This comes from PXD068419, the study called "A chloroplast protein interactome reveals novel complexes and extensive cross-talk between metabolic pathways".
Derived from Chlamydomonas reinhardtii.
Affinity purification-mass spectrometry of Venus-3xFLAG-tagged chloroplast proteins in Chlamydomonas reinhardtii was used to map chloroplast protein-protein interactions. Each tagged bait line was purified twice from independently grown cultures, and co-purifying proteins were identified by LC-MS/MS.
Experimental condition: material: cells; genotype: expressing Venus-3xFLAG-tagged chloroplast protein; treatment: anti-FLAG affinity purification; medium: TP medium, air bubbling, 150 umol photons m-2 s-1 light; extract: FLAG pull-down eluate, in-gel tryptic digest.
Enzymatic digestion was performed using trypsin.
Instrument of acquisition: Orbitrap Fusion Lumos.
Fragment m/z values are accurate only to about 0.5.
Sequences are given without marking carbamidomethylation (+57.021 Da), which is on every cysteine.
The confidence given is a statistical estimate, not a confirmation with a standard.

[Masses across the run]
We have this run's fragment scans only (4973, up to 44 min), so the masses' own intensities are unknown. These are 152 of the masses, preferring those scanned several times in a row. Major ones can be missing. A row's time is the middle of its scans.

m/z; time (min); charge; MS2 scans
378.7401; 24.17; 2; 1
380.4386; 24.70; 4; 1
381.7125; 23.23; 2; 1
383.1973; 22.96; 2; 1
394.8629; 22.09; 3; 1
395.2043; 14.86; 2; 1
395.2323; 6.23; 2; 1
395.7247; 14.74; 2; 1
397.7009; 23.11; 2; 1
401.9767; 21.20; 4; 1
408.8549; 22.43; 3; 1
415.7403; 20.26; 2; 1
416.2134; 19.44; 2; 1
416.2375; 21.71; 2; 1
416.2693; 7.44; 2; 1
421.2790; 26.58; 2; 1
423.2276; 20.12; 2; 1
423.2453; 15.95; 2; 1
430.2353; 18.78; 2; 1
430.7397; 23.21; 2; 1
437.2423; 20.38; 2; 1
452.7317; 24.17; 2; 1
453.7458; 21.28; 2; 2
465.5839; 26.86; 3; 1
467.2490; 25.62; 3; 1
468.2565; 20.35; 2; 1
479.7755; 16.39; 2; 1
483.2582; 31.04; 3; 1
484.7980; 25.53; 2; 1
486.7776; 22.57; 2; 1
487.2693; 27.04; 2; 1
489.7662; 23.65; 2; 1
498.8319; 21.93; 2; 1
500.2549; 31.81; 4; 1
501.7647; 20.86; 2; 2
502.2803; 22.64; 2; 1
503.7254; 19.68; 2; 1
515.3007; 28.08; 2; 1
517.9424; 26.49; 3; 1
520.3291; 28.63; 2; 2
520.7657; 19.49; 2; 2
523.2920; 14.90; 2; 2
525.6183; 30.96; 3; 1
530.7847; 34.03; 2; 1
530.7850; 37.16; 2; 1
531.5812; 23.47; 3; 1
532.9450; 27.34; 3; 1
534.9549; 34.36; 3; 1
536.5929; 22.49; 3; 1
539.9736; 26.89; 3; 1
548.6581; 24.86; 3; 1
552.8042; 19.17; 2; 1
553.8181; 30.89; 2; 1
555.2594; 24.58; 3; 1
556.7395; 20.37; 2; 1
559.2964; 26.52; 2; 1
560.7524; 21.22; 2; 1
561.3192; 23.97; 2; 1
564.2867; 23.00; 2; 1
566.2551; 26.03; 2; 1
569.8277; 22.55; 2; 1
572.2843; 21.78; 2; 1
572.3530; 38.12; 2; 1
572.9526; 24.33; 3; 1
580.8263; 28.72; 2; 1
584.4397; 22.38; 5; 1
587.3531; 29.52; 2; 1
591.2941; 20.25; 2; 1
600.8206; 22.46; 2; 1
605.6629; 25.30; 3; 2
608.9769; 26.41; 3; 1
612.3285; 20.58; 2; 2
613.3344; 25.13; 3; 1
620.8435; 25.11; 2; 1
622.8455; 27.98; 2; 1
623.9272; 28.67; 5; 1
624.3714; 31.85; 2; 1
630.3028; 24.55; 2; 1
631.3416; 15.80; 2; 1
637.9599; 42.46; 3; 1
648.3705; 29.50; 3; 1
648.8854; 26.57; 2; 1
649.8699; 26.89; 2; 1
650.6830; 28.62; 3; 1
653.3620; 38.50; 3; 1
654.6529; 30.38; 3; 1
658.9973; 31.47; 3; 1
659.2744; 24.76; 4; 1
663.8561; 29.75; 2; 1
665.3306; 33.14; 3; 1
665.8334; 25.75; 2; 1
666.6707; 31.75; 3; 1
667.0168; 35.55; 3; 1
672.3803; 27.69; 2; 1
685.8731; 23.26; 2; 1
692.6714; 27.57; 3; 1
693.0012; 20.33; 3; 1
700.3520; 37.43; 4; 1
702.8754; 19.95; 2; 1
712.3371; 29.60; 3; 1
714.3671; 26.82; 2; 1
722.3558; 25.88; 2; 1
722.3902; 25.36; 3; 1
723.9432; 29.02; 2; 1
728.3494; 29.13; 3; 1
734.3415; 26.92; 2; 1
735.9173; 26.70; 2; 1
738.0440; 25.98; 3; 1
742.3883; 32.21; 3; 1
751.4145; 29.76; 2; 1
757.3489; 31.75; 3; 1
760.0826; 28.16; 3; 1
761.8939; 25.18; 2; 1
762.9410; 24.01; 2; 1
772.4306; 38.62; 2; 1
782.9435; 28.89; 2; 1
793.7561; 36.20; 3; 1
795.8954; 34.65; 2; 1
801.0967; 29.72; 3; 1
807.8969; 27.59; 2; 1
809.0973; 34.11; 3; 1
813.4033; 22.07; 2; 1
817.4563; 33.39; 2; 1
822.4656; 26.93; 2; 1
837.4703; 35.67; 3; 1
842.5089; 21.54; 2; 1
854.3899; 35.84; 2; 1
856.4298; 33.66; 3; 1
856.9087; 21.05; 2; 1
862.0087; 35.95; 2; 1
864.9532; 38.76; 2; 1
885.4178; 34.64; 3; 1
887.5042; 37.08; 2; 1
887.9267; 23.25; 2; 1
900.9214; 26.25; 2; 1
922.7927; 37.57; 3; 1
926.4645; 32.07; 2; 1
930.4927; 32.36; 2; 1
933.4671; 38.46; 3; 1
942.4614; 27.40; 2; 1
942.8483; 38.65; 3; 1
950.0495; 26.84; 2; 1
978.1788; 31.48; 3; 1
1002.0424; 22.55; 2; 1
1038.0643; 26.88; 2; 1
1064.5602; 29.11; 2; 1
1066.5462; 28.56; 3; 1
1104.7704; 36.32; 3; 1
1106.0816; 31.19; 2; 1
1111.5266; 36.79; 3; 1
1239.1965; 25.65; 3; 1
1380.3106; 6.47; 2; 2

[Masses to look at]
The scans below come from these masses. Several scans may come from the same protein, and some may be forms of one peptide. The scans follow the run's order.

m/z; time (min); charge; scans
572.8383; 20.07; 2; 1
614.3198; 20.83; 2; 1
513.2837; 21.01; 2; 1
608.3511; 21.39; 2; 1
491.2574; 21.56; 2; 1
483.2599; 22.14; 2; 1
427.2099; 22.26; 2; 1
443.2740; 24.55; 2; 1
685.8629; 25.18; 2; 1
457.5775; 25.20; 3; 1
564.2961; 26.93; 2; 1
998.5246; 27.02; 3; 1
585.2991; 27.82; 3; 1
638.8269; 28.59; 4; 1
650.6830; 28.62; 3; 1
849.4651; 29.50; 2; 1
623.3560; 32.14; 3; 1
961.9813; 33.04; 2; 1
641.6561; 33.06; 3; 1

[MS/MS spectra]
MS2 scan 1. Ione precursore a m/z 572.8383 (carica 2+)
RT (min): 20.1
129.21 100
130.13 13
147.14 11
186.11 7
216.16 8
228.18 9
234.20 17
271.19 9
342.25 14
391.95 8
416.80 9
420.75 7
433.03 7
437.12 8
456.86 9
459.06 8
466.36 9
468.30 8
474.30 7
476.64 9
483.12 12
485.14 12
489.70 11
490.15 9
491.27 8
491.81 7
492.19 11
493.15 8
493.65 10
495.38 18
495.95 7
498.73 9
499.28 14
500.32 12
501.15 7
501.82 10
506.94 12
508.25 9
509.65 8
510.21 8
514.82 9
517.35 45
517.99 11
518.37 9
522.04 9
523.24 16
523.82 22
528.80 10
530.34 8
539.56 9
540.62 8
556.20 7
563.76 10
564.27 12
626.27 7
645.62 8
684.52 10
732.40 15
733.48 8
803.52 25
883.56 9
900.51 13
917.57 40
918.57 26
Fragment annotation: y1-H2O+ = 129.21 | y5+ = 517.35 | y9+ = 917.57 | y9+ M+1 = 918.57 | y8+ = 803.52 | y2+ = 234.20 | y7+ = 732.40 | y5-H2O+ = 499.28 | b3+ = 342.25 | y9-NH3+ = 900.51 | y1+ = 147.14 | p-H2O++ = 563.76 | b2+ = 228.18 | a9+ = 883.56 | y7+ M+1 = 733.48 | y2-H2O+ = 216.16
Peptide: VKNASKPSVSK - almost certain

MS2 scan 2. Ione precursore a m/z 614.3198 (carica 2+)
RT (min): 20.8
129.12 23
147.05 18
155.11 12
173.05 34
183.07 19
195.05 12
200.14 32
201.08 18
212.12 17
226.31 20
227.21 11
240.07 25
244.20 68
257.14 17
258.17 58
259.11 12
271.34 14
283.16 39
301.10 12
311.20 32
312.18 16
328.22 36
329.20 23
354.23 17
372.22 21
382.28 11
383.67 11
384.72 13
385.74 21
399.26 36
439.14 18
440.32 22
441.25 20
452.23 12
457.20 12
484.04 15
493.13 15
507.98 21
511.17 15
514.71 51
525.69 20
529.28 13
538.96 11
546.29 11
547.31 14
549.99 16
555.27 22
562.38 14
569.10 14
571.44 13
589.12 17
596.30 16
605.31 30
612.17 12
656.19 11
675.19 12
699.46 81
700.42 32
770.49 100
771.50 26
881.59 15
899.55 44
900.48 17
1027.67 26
Fragment annotation: y8+ = 770.49 | y7+ = 699.46 | y2+ = 244.20 | b3+ = 258.17 | y11++ = 514.71 | y9+ = 899.55 | a2+ = 173.05 | b4-H2O+ = 311.20 | y7+ M+1 = 700.42 | p-H2O++ = 605.31 | y11+ = 1027.67 | y8+ M+1 = 771.50 | b3-H2O+ = 240.07 | b4+ = 329.20 | y1-H2O+ = 129.12 | b5-H2O+ = 440.32 | y8++ = 385.74 | y3+ = 372.22 | b2-H2O+ = 183.07 | y1+ = 147.05 | b2+ = 201.08 | y9+ M+1 = 900.48 | y3-H2O+ = 354.23 | y12++ = 549.99 | b6-H2O+ = 511.17 | b6+ = 529.28 | y5+ = 571.44 | a4+ = 301.10
Peptide: EAGAEAGAQAKPK - almost certain

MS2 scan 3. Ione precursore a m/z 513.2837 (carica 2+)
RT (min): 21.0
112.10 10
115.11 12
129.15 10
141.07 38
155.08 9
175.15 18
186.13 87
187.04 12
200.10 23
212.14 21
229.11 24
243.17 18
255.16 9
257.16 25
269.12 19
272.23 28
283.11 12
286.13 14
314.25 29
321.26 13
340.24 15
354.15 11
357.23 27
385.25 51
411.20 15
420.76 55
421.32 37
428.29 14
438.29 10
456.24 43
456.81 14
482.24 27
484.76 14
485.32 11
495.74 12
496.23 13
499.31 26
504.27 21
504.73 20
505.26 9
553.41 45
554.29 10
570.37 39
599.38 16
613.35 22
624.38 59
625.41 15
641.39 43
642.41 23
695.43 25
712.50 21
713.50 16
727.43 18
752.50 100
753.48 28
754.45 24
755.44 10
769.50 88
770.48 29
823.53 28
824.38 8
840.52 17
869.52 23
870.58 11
Fragment annotation: y8-NH3+ = 752.50 | y8+ = 769.50 | b3+ = 186.13 | y6-NH3+ = 624.38 | y9++ = 420.76 | b6+ = 385.25 | b7+ = 456.24 | y6+ = 641.39 | y5+ = 570.37 | b5+ = 314.25 | y8+ M+1 = 770.48 | y2+ = 272.23 | y8-NH3+ M+1 = 753.48 | y9-NH3+ or a11+ = 823.53 | y4+ = 499.31 | b4+ = 257.16 | y7-NH3+ = 695.43 | a4+ = 229.11 | y6+ M+1 = 642.41 | p-H2O++ = 504.27 | y7+ = 712.50 | y1+ = 175.15 | y9+ = 840.52 | y6-NH3+ M+1 = 625.41 | y11++ = 484.76 | a5+ = 286.13 | y3+ = 428.29 | y6++ = 321.26 | b2+ = 115.11 | b7-H2O+ = 438.29 | y2-NH3+ = 255.16
Peptide: GGAAGAAAARPR - almost certain

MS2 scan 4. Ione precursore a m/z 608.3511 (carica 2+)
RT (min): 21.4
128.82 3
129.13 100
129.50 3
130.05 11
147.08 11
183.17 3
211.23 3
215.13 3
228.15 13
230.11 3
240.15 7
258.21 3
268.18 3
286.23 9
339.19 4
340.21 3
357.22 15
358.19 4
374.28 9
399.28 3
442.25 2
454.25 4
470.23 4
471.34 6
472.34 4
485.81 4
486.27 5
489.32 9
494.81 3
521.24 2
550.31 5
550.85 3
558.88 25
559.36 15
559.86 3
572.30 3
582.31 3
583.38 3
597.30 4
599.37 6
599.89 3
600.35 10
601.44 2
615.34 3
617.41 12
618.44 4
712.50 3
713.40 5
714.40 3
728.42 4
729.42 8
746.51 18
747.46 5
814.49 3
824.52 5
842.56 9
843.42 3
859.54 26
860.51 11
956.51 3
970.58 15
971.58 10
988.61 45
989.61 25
Fragment annotation: y1-H2O+ = 129.13 | y8+ = 988.61 | y7+ = 859.54 | y9++ = 558.88 | y8+ M+1 = 989.61 | y6+ = 746.51 | y8-H2O+ = 970.58 | b3+ = 357.22 | b2+ = 228.15 | y5+ = 617.41 | y7+ M+1 = 860.51 | y1+ = 147.08 | y4+ = 489.32 | b7+ = 842.56 | y3+ = 374.28 | y6-NH3+ = 729.42 | y4-H2O+ = 471.34 | y6+ M+1 = 747.46 | b7-H2O+ = 824.52 | y5+ M+1 = 618.44 | y6-H2O+ = 728.42 | b3-H2O+ = 339.19 | b3+ M+1 = 358.19 | b5-NH3+ = 582.31 | b8+ = 956.51 | y8++ = 494.81 | b2-NH3+ = 211.23 | b7+ M+1 = 843.42 | a7+ = 814.49 | a4+ = 442.25
Peptide: VKEIEKDNIK - almost certain

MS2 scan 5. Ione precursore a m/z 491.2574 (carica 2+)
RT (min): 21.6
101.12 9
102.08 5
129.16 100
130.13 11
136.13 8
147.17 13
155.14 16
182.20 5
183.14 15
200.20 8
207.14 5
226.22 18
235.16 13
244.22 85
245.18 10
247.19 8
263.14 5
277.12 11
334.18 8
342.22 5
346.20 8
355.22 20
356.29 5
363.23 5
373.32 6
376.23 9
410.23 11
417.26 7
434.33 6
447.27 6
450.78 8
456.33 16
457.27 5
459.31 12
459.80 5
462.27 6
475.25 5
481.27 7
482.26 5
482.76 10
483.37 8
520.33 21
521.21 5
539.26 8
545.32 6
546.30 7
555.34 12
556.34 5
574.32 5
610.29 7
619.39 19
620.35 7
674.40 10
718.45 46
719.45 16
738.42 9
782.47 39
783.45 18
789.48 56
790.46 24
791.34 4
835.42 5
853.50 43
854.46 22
Fragment annotation: y1-H2O+ = 129.16 | y2+ = 244.22 | y7+ = 853.50 | y6+ = 782.47 | y7+ M+1 = 854.46 | y4+ = 520.33 | y3-H2O+ = 355.22 | y5+ = 619.39 | y2-H2O+ = 226.22 | y6+ M+1 = 783.45 | b2-NH3+ = 183.14 | y1+ = 147.17 | a1+ = 101.12 | b6+ = 738.42 | b3-NH3+ = 346.20 | b2+ = 200.20 | Y immonium = 136.13 | y5+ M+1 = 620.35 | y3+ = 373.32 | b4+ = 462.27 | a4+ = 434.33 | b2-H2O+ = 182.20 | y4+ M+1 = 521.21 | b3+ = 363.23
Peptide: KAYVM[Oxidation]EPK - almost certain

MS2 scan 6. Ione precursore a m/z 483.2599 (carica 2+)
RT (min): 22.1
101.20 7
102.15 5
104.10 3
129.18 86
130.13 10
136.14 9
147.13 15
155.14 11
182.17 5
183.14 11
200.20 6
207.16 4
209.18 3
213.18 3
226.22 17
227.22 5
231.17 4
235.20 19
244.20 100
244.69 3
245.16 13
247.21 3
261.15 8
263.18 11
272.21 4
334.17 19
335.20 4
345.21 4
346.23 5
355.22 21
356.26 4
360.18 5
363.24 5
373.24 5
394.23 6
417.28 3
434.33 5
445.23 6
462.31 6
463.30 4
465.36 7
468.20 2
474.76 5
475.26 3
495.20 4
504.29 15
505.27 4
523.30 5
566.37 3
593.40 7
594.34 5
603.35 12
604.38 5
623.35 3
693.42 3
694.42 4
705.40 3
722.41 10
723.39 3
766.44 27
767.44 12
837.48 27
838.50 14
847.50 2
Against scan 5, this peptide measures about 16.00 Da lighter. Recurring here: that scan's b2+, b3+, b4+, y1+, y2+ and y3+. Shifted by that mass: that scan's b6+ to 722.41, y4+ to 504.29, y5+ to 603.35, y6+ to 766.44, y7+ to 837.48.
Fragment annotation: y2+ = 244.20 | y1-H2O+ = 129.18 | y6+ = 766.44 | y7+ = 837.48 | y3-H2O+ = 355.22 | y2-H2O+ = 226.22 | y1+ = 147.13 | y4+ = 504.29 | y7+ M+1 = 838.50 | y5+ = 603.35 | y6+ M+1 = 767.44 | b2-NH3+ = 183.14 | b6+ = 722.41 | Y immonium = 136.14 | a1+ = 101.20 | b5+ = 593.40 | b4+ = 462.31 | b4-NH3+ = 445.23 | b2+ = 200.20 | b3-NH3+ = 346.23 | b2-H2O+ = 182.17 | y5+ M+1 = 604.38 | y3+ = 373.24 | b3+ = 363.24 | a4+ = 434.33 | a6+ = 694.42 | y4+ M+1 = 505.27 | b3-H2O+ = 345.21 | b6-NH3+ = 705.40 | b6+ M+1 = 723.39 | M immonium = 104.10
Peptide: KAYVMEPK - almost certain

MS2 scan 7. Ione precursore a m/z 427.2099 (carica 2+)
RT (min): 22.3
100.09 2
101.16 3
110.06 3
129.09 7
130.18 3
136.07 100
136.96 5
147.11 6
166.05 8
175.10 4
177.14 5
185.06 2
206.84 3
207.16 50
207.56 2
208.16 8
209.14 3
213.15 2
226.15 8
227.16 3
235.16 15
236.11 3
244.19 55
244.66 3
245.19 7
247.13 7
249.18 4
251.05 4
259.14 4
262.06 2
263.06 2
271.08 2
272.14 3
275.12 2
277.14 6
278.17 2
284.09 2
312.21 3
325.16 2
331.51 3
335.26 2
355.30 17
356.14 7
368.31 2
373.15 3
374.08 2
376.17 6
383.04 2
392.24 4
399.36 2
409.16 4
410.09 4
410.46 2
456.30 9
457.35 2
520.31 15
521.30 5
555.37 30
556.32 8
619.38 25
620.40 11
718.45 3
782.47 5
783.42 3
Compared with scan 5, this peptide measures about 128.10 Da lighter. Shared peaks include that scan's y1+, y2+, y4+, y5+ and y6+. Moved by the same mass: that scan's b3+ to 235.16 (b2+ here).
Fragment annotation: Y immonium = 136.07 | y2+ = 244.19 | a2+ = 207.16 | y5+ = 619.38 | y3-H2O+ = 355.30 | b2+ = 235.16 | y4+ = 520.31 | y5+ M+1 = 620.40 | y2-H2O+ = 226.15 | y1+ = 147.11 | y4+ M+1 = 521.30 | y6+ = 782.47 | y6+ M+1 = 783.42
Peptide: AYVM[Oxidation]EPK - almost certain

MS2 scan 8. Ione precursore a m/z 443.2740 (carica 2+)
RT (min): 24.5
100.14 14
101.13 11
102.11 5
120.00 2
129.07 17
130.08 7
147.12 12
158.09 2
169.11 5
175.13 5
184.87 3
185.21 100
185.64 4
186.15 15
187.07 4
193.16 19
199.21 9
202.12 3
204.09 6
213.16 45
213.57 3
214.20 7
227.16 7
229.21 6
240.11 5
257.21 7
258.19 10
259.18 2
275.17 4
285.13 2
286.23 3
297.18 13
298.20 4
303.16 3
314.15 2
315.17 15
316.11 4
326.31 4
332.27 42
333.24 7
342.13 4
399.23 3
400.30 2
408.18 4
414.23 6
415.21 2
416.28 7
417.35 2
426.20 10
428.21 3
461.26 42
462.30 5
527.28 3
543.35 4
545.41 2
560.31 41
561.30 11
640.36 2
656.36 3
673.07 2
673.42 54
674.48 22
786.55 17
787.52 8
Fragment annotation: a2+ = 185.21 | y6+ = 673.42 | b2+ = 213.16 | y4+ = 461.26 | y3+ = 332.27 | y5+ = 560.31 | y6+ M+1 = 674.48 | y7+ = 786.55 | y1-H2O+ = 129.07 | y3-NH3+ = 315.17 | y1+ = 147.12 | y5+ M+1 = 561.30 | y2-NH3+ = 258.19 | y7+ M+1 = 787.52 | y2-H2O+ = 257.21 | y4+ M+1 = 462.30 | y2+ = 275.17 | b3+ = 326.31 | y5-NH3+ = 543.35 | y6-NH3+ = 656.36
Peptide: VLLVEGQK - almost certain

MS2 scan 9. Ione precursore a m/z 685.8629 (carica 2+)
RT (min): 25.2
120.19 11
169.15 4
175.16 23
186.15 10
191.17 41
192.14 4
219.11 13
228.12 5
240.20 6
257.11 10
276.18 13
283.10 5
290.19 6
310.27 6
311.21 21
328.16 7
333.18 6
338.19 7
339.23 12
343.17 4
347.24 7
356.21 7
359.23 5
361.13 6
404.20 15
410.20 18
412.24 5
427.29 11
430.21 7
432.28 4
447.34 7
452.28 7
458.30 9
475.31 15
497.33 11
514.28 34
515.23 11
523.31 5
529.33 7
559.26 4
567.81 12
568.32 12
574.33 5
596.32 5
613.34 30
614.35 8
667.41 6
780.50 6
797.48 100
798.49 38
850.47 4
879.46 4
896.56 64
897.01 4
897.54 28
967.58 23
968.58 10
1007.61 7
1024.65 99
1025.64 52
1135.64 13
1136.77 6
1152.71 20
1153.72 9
Fragment annotation: y7+ = 797.48 | y10+ = 1024.65 | y8+ = 896.56 | y10+ M+1 = 1025.64 | a2+ = 191.17 | y7+ M+1 = 798.49 | y4+ = 514.28 | y5+ = 613.34 | y9+ = 967.58 | y1+ = 175.16 | y11+ = 1152.71 | y3-NH3+ = 410.20 | b5+ = 475.31 | b4+ = 404.20 | y11-NH3+ = 1135.64 | b2+ = 219.11 | y11-H2O++ = 567.81 | y4-NH3+ = 497.33 | F immonium = 120.19 | y4+ M+1 = 515.23 | y3+ = 427.29 | y9+ M+1 = 968.58 | b5-NH3+ = 458.30 | y11+ M+1 = 1153.72 | y5+ M+1 = 614.35 | b3+ = 347.24 | a5+ = 447.34 | y10-NH3+ = 1007.61 | y11-NH3+ M+1 = 1136.77 | y2+ = 290.19 | y6-NH3+ = 667.41 | y7-NH3+ = 780.50 | y5-NH3+ = 596.32 | b6+ = 574.33 | y8-NH3+ = 879.46
Peptide: AFQGAVIAVSHDR - almost certain

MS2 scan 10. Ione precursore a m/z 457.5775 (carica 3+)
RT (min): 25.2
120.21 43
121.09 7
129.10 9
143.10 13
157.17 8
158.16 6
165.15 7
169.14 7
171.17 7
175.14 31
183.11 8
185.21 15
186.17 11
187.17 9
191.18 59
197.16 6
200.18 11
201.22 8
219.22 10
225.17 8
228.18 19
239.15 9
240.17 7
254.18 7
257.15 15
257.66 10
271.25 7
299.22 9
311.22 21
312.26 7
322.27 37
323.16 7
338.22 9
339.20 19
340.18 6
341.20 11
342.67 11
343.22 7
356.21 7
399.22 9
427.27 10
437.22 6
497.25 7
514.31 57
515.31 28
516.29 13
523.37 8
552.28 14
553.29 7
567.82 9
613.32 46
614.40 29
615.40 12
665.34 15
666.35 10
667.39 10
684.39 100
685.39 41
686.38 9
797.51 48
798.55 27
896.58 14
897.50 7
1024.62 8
The same neutral mass as scan 9, in a different charge state and at about the same time. The peaks in common include that scan's b2+, y1+, y3+, y4+, y5+, y7+, y8+ and y10+.
Fragment annotation: y6+ = 684.39 | a2+ = 191.18 | y4+ = 514.31 | y7+ = 797.51 | y5+ = 613.32 | F immonium = 120.21 | y6+ M+1 = 685.39 | y1+ = 175.14 | y7+ M+1 = 798.55 | y8+ = 896.58 | y6++ or y10+++ = 342.67 | y4++ = 257.66 | y3+ = 427.27 | y6-NH3+ = 667.39 | b2+ = 219.22 | y11-H2O++ = 567.82 | y7++ = 399.22 | y1-H2O+ = 157.17 | y10+ = 1024.62 | y4-NH3+ = 497.25 | y8+ M+1 = 897.50
Peptide: AFQGAVIAVSHDR - almost certain

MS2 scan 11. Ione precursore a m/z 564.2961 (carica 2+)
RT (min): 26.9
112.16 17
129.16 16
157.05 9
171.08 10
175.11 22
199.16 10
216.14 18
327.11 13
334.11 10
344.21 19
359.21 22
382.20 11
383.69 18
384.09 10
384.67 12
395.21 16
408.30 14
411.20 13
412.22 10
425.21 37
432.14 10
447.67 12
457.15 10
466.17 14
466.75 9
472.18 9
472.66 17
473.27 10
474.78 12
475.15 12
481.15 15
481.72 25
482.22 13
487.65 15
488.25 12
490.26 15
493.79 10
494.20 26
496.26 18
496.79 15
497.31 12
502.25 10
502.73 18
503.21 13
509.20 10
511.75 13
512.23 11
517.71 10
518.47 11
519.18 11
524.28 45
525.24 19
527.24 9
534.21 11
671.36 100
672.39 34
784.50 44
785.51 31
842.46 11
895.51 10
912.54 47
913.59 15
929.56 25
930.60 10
Fragment annotation: y5+ = 671.36 | y7+ = 912.54 | y4+ = 524.28 | y6+ = 784.50 | y3+ = 425.21 | y5+ M+1 = 672.39 | y1+ = 175.11 | y4+ M+1 = 525.24 | b3+ = 344.21 | b2+ = 216.14 | y7+ M+1 = 913.59 | b3-NH3+ = 327.11 | y7-NH3+ = 895.51 | b2-NH3+ = 199.16
Peptide: TNQLFVSYR - almost certain

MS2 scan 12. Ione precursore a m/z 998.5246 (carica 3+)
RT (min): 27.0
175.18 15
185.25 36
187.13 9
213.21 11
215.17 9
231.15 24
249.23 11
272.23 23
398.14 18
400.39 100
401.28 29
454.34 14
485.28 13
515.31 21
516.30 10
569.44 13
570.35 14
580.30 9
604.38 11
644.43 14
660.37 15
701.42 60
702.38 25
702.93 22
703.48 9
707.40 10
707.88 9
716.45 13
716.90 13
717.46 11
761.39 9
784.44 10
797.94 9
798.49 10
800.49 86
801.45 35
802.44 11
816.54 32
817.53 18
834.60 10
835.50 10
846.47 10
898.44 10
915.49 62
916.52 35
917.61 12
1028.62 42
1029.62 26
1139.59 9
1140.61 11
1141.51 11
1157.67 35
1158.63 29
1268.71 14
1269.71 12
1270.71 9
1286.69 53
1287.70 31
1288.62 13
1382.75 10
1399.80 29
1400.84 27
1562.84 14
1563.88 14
Fragment annotation: y3+ = 400.39 | y7+ = 800.49 | y8+ = 915.49 | y6+ = 701.42 | y11+ = 1286.69 | y9+ = 1028.62 | a2+ = 185.25 | y10+ = 1157.67 | y8+ M+1 = 916.52 | y7+ M+1 = 801.45 | b7-H2O+ = 816.54 | y11+ M+1 = 1287.70 | y12+ = 1399.80 | y3+ M+1 = 401.28 | y10+ M+1 = 1158.63 | y12+ M+1 = 1400.84 | y9+ M+1 = 1029.62 | y6+ M+1 = 702.38 | y2+ = 272.23 | y4+ = 515.31 | y1+ = 175.18 | y13+ = 1562.84 | y11-H2O+ = 1268.71 | b15+++ or y10-H2O++ = 570.35 | b4+ = 454.34 | y13+ M+1 = 1563.88 | y5+ = 644.43 | b5+ = 569.44 | b13++ = 716.45 | b2+ = 213.21 | b7+ = 834.60 | y4+ M+1 = 516.30 | b21+++ = 784.44 | y8-NH3+ = 898.44 | b14++ = 797.94 | y10-H2O+ = 1139.59
Peptide: IVKIDKHPNADSLYLEEIDVGEDKPR - almost certain

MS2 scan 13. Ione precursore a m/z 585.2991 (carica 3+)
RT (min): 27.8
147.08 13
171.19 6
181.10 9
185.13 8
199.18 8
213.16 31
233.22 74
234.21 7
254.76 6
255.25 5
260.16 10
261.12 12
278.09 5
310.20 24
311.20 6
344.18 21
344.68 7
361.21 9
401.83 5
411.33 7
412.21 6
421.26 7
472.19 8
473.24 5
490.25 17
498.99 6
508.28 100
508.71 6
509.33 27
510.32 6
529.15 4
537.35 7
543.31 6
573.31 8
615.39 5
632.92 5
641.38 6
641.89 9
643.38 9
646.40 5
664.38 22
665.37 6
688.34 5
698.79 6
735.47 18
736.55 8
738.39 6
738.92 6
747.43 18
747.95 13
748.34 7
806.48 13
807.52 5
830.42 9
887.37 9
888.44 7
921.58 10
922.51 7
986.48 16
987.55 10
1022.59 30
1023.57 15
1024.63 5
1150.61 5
Fragment annotation: y4+ = 508.28 | a2+ = 233.22 | y10+ = 1022.59 | y2+ = 310.20 | y6+ = 664.38 | y14++ = 747.43 | y7+ = 735.47 | y4-H2O+ = 490.25 | y10+ M+1 = 1023.57 | y1+ = 147.08 | y8+ = 806.48 | b2+ = 261.12 | y9+ = 921.58 | y7+ M+1 = 736.55 | y3+ = 411.33 | y9+ M+1 = 922.51 | y4++ = 254.76 | y12++ = 641.38 | y14-H2O++ = 738.39 | y13++ = 698.79 | y6+ M+1 = 665.37 | y11+ = 1150.61 | y8+ M+1 = 807.52 | y6-H2O+ = 646.40
Peptide: LFPDMKTDAAGVPTYK - almost certain

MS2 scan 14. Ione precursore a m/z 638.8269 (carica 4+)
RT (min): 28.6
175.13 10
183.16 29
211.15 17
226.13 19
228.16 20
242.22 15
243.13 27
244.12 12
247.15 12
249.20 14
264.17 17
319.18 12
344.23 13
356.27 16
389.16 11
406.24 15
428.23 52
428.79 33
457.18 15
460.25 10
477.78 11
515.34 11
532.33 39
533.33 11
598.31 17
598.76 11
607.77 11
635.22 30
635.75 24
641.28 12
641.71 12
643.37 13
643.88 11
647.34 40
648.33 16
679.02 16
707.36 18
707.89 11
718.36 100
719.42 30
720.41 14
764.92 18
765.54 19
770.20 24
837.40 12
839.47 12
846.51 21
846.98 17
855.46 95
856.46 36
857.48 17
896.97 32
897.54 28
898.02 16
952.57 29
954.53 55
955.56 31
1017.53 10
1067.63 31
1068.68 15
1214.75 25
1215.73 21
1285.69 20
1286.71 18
Fragment annotation: y7+ = 718.36 | y8+ = 855.46 | y9+ = 954.53 | y8++ = 428.23 | y6+ = 647.34 | y5+ = 532.33 | y8+ M+1 = 856.46 | y16++ = 896.97 | y10+ = 1067.63 | y9+ M+1 = 955.56 | y7+ M+1 = 719.42 | y11+ = 1214.75 | y15++ = 846.51 | y11+ M+1 = 1215.73 | b2+ = 228.16 | y12+ = 1285.69 | y12+ M+1 = 1286.71 | y13++ = 707.36 | y14++ = 764.92 | b2-NH3+ = 211.15 | b3+ = 356.27 | y6+ M+1 = 648.33 | y18+++ = 679.02 | y10+ M+1 = 1068.68 | y12++ = 643.37 | y3+ = 319.18 | y17+++ = 641.28 | y11++ = 607.77 | y5-NH3+ = 515.34 | y9++ = 477.78 | y5+ M+1 = 533.33 | y1+ = 175.13 | y18++ = 1017.53
Peptide: LNQYLQTYDKAFIVHADNVGSR - almost certain

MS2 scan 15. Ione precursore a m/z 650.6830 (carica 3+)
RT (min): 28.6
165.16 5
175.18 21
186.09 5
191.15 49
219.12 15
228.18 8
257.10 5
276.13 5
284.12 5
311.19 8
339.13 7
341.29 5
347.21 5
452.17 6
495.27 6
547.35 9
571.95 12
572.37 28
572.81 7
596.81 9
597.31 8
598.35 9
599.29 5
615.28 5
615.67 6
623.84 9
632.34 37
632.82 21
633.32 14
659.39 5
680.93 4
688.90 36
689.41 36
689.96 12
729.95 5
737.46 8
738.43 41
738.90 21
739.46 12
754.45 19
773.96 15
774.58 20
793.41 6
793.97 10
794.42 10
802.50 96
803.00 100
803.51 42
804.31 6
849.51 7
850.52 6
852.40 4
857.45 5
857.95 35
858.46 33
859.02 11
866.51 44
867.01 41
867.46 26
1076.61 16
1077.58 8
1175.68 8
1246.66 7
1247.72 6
Relative to scan 9, this peptide measures about 579.32 Da heavier. The peaks in common include that scan's b2+, b3+ and y1+.
Fragment annotation: y14++ = 802.50 | a2+ = 191.15 | y15++ = 866.51 | y12++ = 738.43 | y10++ = 632.34 | y11++ = 688.90 | y1+ = 175.18 | y5+ = 754.45 | y8-NH3+ = 1076.61 | b2+ = 219.12 | y13++ = 773.96 | y8++ = 547.35 | y4+ = 598.35 | y9++ = 596.81 | y8-NH3+ M+1 = 1077.58 | y9-NH3+ = 1175.68 | y5-NH3+ = 737.46 | y10-NH3+ = 1246.66 | y10-NH3+ M+1 = 1247.72 | b3+ = 347.21 | a7+ = 659.39 | y6-NH3+ = 852.40
Peptide: AFQGAVIAVSHDRYFLR - almost certain

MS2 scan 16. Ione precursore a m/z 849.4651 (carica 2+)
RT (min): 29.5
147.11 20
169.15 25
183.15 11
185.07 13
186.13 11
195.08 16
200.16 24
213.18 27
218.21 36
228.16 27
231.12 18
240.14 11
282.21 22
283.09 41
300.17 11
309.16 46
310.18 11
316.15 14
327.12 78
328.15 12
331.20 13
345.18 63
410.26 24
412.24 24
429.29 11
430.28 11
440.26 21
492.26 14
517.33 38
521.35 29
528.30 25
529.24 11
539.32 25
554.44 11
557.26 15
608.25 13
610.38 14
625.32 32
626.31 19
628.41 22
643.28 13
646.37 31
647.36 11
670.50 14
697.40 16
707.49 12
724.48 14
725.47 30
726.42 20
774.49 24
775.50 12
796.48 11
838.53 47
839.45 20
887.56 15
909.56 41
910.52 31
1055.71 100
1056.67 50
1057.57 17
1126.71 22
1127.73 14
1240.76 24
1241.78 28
Fragment annotation: y9+ = 1055.71 | b3-H2O+ = 327.12 | b3+ = 345.18 | y9+ M+1 = 1056.67 | y4+ = 517.33 | y2+ = 218.21 | b6-H2O+ = 625.32 | y5+ = 646.37 | b2-H2O+ = 213.18 | y6+ = 774.49 | y2-H2O+ = 200.16 | y11+ = 1240.76 | y5-H2O+ = 628.41 | y10+ = 1126.71 | b4-H2O+ = 440.26 | y1+ = 147.11 | b2+ = 231.12 | y7+ = 887.56 | y10+ M+1 = 1127.73 | b6+ = 643.28 | y3+ = 331.20 | y6+ M+1 = 775.50 | a4+ = 430.28 | y5+ M+1 = 647.36
Peptide: ETNLNAPAIKEWLAK - almost certain

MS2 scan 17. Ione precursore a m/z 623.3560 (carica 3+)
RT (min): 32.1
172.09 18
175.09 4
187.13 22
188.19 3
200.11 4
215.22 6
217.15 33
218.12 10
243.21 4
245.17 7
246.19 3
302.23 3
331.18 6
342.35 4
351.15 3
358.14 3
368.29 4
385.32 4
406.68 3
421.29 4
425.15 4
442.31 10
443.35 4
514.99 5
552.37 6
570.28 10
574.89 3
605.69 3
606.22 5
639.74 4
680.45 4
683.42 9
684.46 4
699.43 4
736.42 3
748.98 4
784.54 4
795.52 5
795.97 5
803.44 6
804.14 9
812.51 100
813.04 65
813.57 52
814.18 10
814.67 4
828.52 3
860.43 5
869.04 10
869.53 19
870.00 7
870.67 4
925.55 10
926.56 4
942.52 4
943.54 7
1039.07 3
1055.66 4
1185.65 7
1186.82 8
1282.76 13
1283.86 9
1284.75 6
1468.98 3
Fragment annotation: y7+ = 812.51 | a2+ = 217.15 | b4++ = 187.13 | y11+ = 1282.76 | y8+ = 925.55 | y5+ = 570.28 | y16++ = 869.04 | y4+ = 442.31 | y11+ M+1 = 1283.86 | y6+ or b7+ = 683.42 | b2+ = 245.17 | b9+ = 943.54 | y15-H2O++ = 803.44 | y5-H2O+ = 552.37 | y7-NH3+ = 795.52 | y1+ = 175.09 | y3-NH3+ = 368.29 | y8+ M+1 = 926.56 | y3+ = 385.32 | b3+ = 302.23
Peptide: MLGAGRPFILELQGPLR - almost certain

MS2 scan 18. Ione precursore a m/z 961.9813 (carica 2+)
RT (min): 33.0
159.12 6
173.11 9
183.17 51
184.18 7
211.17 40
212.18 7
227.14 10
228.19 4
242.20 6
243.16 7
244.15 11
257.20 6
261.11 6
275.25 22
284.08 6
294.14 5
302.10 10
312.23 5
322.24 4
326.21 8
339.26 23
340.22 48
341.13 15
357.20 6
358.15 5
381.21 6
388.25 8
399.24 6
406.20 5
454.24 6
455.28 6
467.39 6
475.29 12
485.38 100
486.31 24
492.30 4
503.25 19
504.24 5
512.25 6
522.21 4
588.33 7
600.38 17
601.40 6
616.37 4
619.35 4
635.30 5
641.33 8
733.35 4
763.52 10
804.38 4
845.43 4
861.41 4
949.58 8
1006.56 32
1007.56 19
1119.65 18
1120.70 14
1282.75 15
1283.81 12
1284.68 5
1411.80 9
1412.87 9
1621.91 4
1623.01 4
Fragment annotation: y4+ = 485.38 | y8+ = 1006.56 | y4+ M+1 = 486.31 | y2+ = 275.25 | y8+ M+1 = 1007.56 | y9+ = 1119.65 | y5+ = 600.38 | y10+ = 1282.75 | y9+ M+1 = 1120.70 | y10+ M+1 = 1283.81 | y6+ = 763.52 | b3+ = 302.10 | b2+ = 173.11 | y11+ M+1 = 1412.87 | y11+ = 1411.80 | y3+ = 388.25 | y7+ = 949.58 | b6+ = 641.33 | y2-H2O+ = 257.20 | b4+ = 399.24 | b3-H2O+ = 284.08 | y5+ M+1 = 601.40 | b5+ = 512.25 | W immonium = 159.12 | b4-H2O+ = 381.21 | y4-H2O+ = 467.39 | y13+ = 1621.91 | b7+ = 804.38 | y13+ M+1 = 1623.01
Peptide: DGEPLEYLGWYDPLKK - almost certain

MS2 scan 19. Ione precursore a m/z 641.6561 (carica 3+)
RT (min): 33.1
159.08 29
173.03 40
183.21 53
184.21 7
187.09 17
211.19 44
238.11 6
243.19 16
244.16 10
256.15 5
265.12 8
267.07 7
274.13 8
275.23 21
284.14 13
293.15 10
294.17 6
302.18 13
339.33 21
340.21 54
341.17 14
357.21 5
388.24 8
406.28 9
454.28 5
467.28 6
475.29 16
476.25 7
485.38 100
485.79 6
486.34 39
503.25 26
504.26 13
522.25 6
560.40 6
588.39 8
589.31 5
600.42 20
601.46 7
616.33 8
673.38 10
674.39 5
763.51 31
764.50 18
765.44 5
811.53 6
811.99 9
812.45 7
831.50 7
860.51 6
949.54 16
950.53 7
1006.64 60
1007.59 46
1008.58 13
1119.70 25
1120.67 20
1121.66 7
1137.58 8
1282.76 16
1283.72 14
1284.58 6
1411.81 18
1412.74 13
Same neutral mass as scan 18, in a different charge state and at about the same time. Shared peaks include that scan's y4+, y5+, y6+, y7+, y8+, y9+, y10+ and y11+.
Fragment annotation: y4+ = 485.38 | y8+ = 1006.64 | y8+ M+1 = 1007.59 | b2+ = 173.03 | y6+ = 763.51 | W immonium = 159.08 | y9+ = 1119.70 | y2+ = 275.23 | y5+ = 600.42 | y9+ M+1 = 1120.67 | y6+ M+1 = 764.50 | y11+ = 1411.81 | y4++ = 243.19 | y10+ = 1282.76 | y7++ = 475.29 | y7+ = 949.54 | y10+ M+1 = 1283.72 | b3+ = 302.18 | y11+ M+1 = 1412.74 | b3-H2O+ = 284.14 | y3+ = 388.24 | a3+ = 274.13 | y5+ M+1 = 601.46 | y7+ M+1 = 950.53 | y9++ = 560.40 | y13++ = 811.53
Peptide: DGEPLEYLGWYDPLKK - almost certain

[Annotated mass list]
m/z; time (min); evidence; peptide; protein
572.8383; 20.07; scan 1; VKNASKPSVSK; Ribosomal eL28/Mak16 domain-containing protein (A0A2K3D7C4)
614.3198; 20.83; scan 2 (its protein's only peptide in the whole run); EAGAEAGAQAKPK; DNA-(apurinic or apyrimidinic site) endonuclease (A0A2K3DXE2) (rests on one peptide)
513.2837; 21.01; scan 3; GGAAGAAAARPR; PB1 domain-containing protein (A0A2K3D9U2)
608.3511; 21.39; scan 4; VKEIEKDNIK; ABC transporter domain-containing protein (A0A2K3DH98)
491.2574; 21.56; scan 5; KAYVM[Oxidation]EPK; 30S ribosomal protein S16, chloroplastic (A8JDN8)
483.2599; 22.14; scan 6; KAYVMEPK; 30S ribosomal protein S16, chloroplastic (A8JDN8)
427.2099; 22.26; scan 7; AYVM[Oxidation]EPK; 30S ribosomal protein S16, chloroplastic (A8JDN8)
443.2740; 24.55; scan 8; VLLVEGQK; ABC transporter domain-containing protein (A0A2K3DH98)
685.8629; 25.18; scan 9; AFQGAVIAVSHDR; ABC transporter domain-containing protein (A0A2K3DH98)
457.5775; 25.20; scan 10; AFQGAVIAVSHDR; ABC transporter domain-containing protein (A0A2K3DH98)
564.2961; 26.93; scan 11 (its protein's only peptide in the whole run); TNQLFVSYR; Peptidase M11 gametolysin domain-containing protein (A0A2K3DP11) (rests on one peptide)
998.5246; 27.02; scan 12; IVKIDKHPNADSLYLEEIDVGEDKPR; tRNA-binding domain-containing protein (A0A2K3DVD7)
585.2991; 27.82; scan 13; LFPDMKTDAAGVPTYK; tRNA-binding domain-containing protein (A0A2K3DVD7)
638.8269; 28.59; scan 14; LNQYLQTYDKAFIVHADNVGSR; 60S acidic ribosomal protein P0 (A8J5Z0)
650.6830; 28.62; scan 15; AFQGAVIAVSHDRYFLR; ABC transporter domain-containing protein (A0A2K3DH98)
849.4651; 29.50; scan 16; ETNLNAPAIKEWLAK; 30S ribosomal protein S16, chloroplastic (A8JDN8)
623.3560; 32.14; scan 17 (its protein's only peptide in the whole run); MLGAGRPFILELQGPLR; tRNA pseudouridine(55) synthase (A0A2K3D2W1) (rests on one peptide)
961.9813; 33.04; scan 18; DGEPLEYLGWYDPLKK; 30S ribosomal protein S16, chloroplastic (A8JDN8)
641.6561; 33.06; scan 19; DGEPLEYLGWYDPLKK; 30S ribosomal protein S16, chloroplastic (A8JDN8)

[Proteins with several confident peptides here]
- Scans 4, 8, 9, 10 and 15: 4 peptides of ABC transporter domain-containing protein (CHLRE_08g372250v5, A0A2K3DH98). These scans cover residues 608-624, 630-637 and 666-675 of its 706 residues.
- Scans 5, 6, 7, 16, 18 and 19: 4 peptides of 30S ribosomal protein S16, chloroplastic (CHLRE_12g494450v5, A8JDN8). These scans cover residues 64-94 and 108-115 of its 128 residues.
- Scans 12 and 13: 2 peptides of tRNA-binding domain-containing protein (CHLRE_03g145967v5, A0A2K3DVD7). These scans cover residues 293-318 and 407-422 of its 443 residues.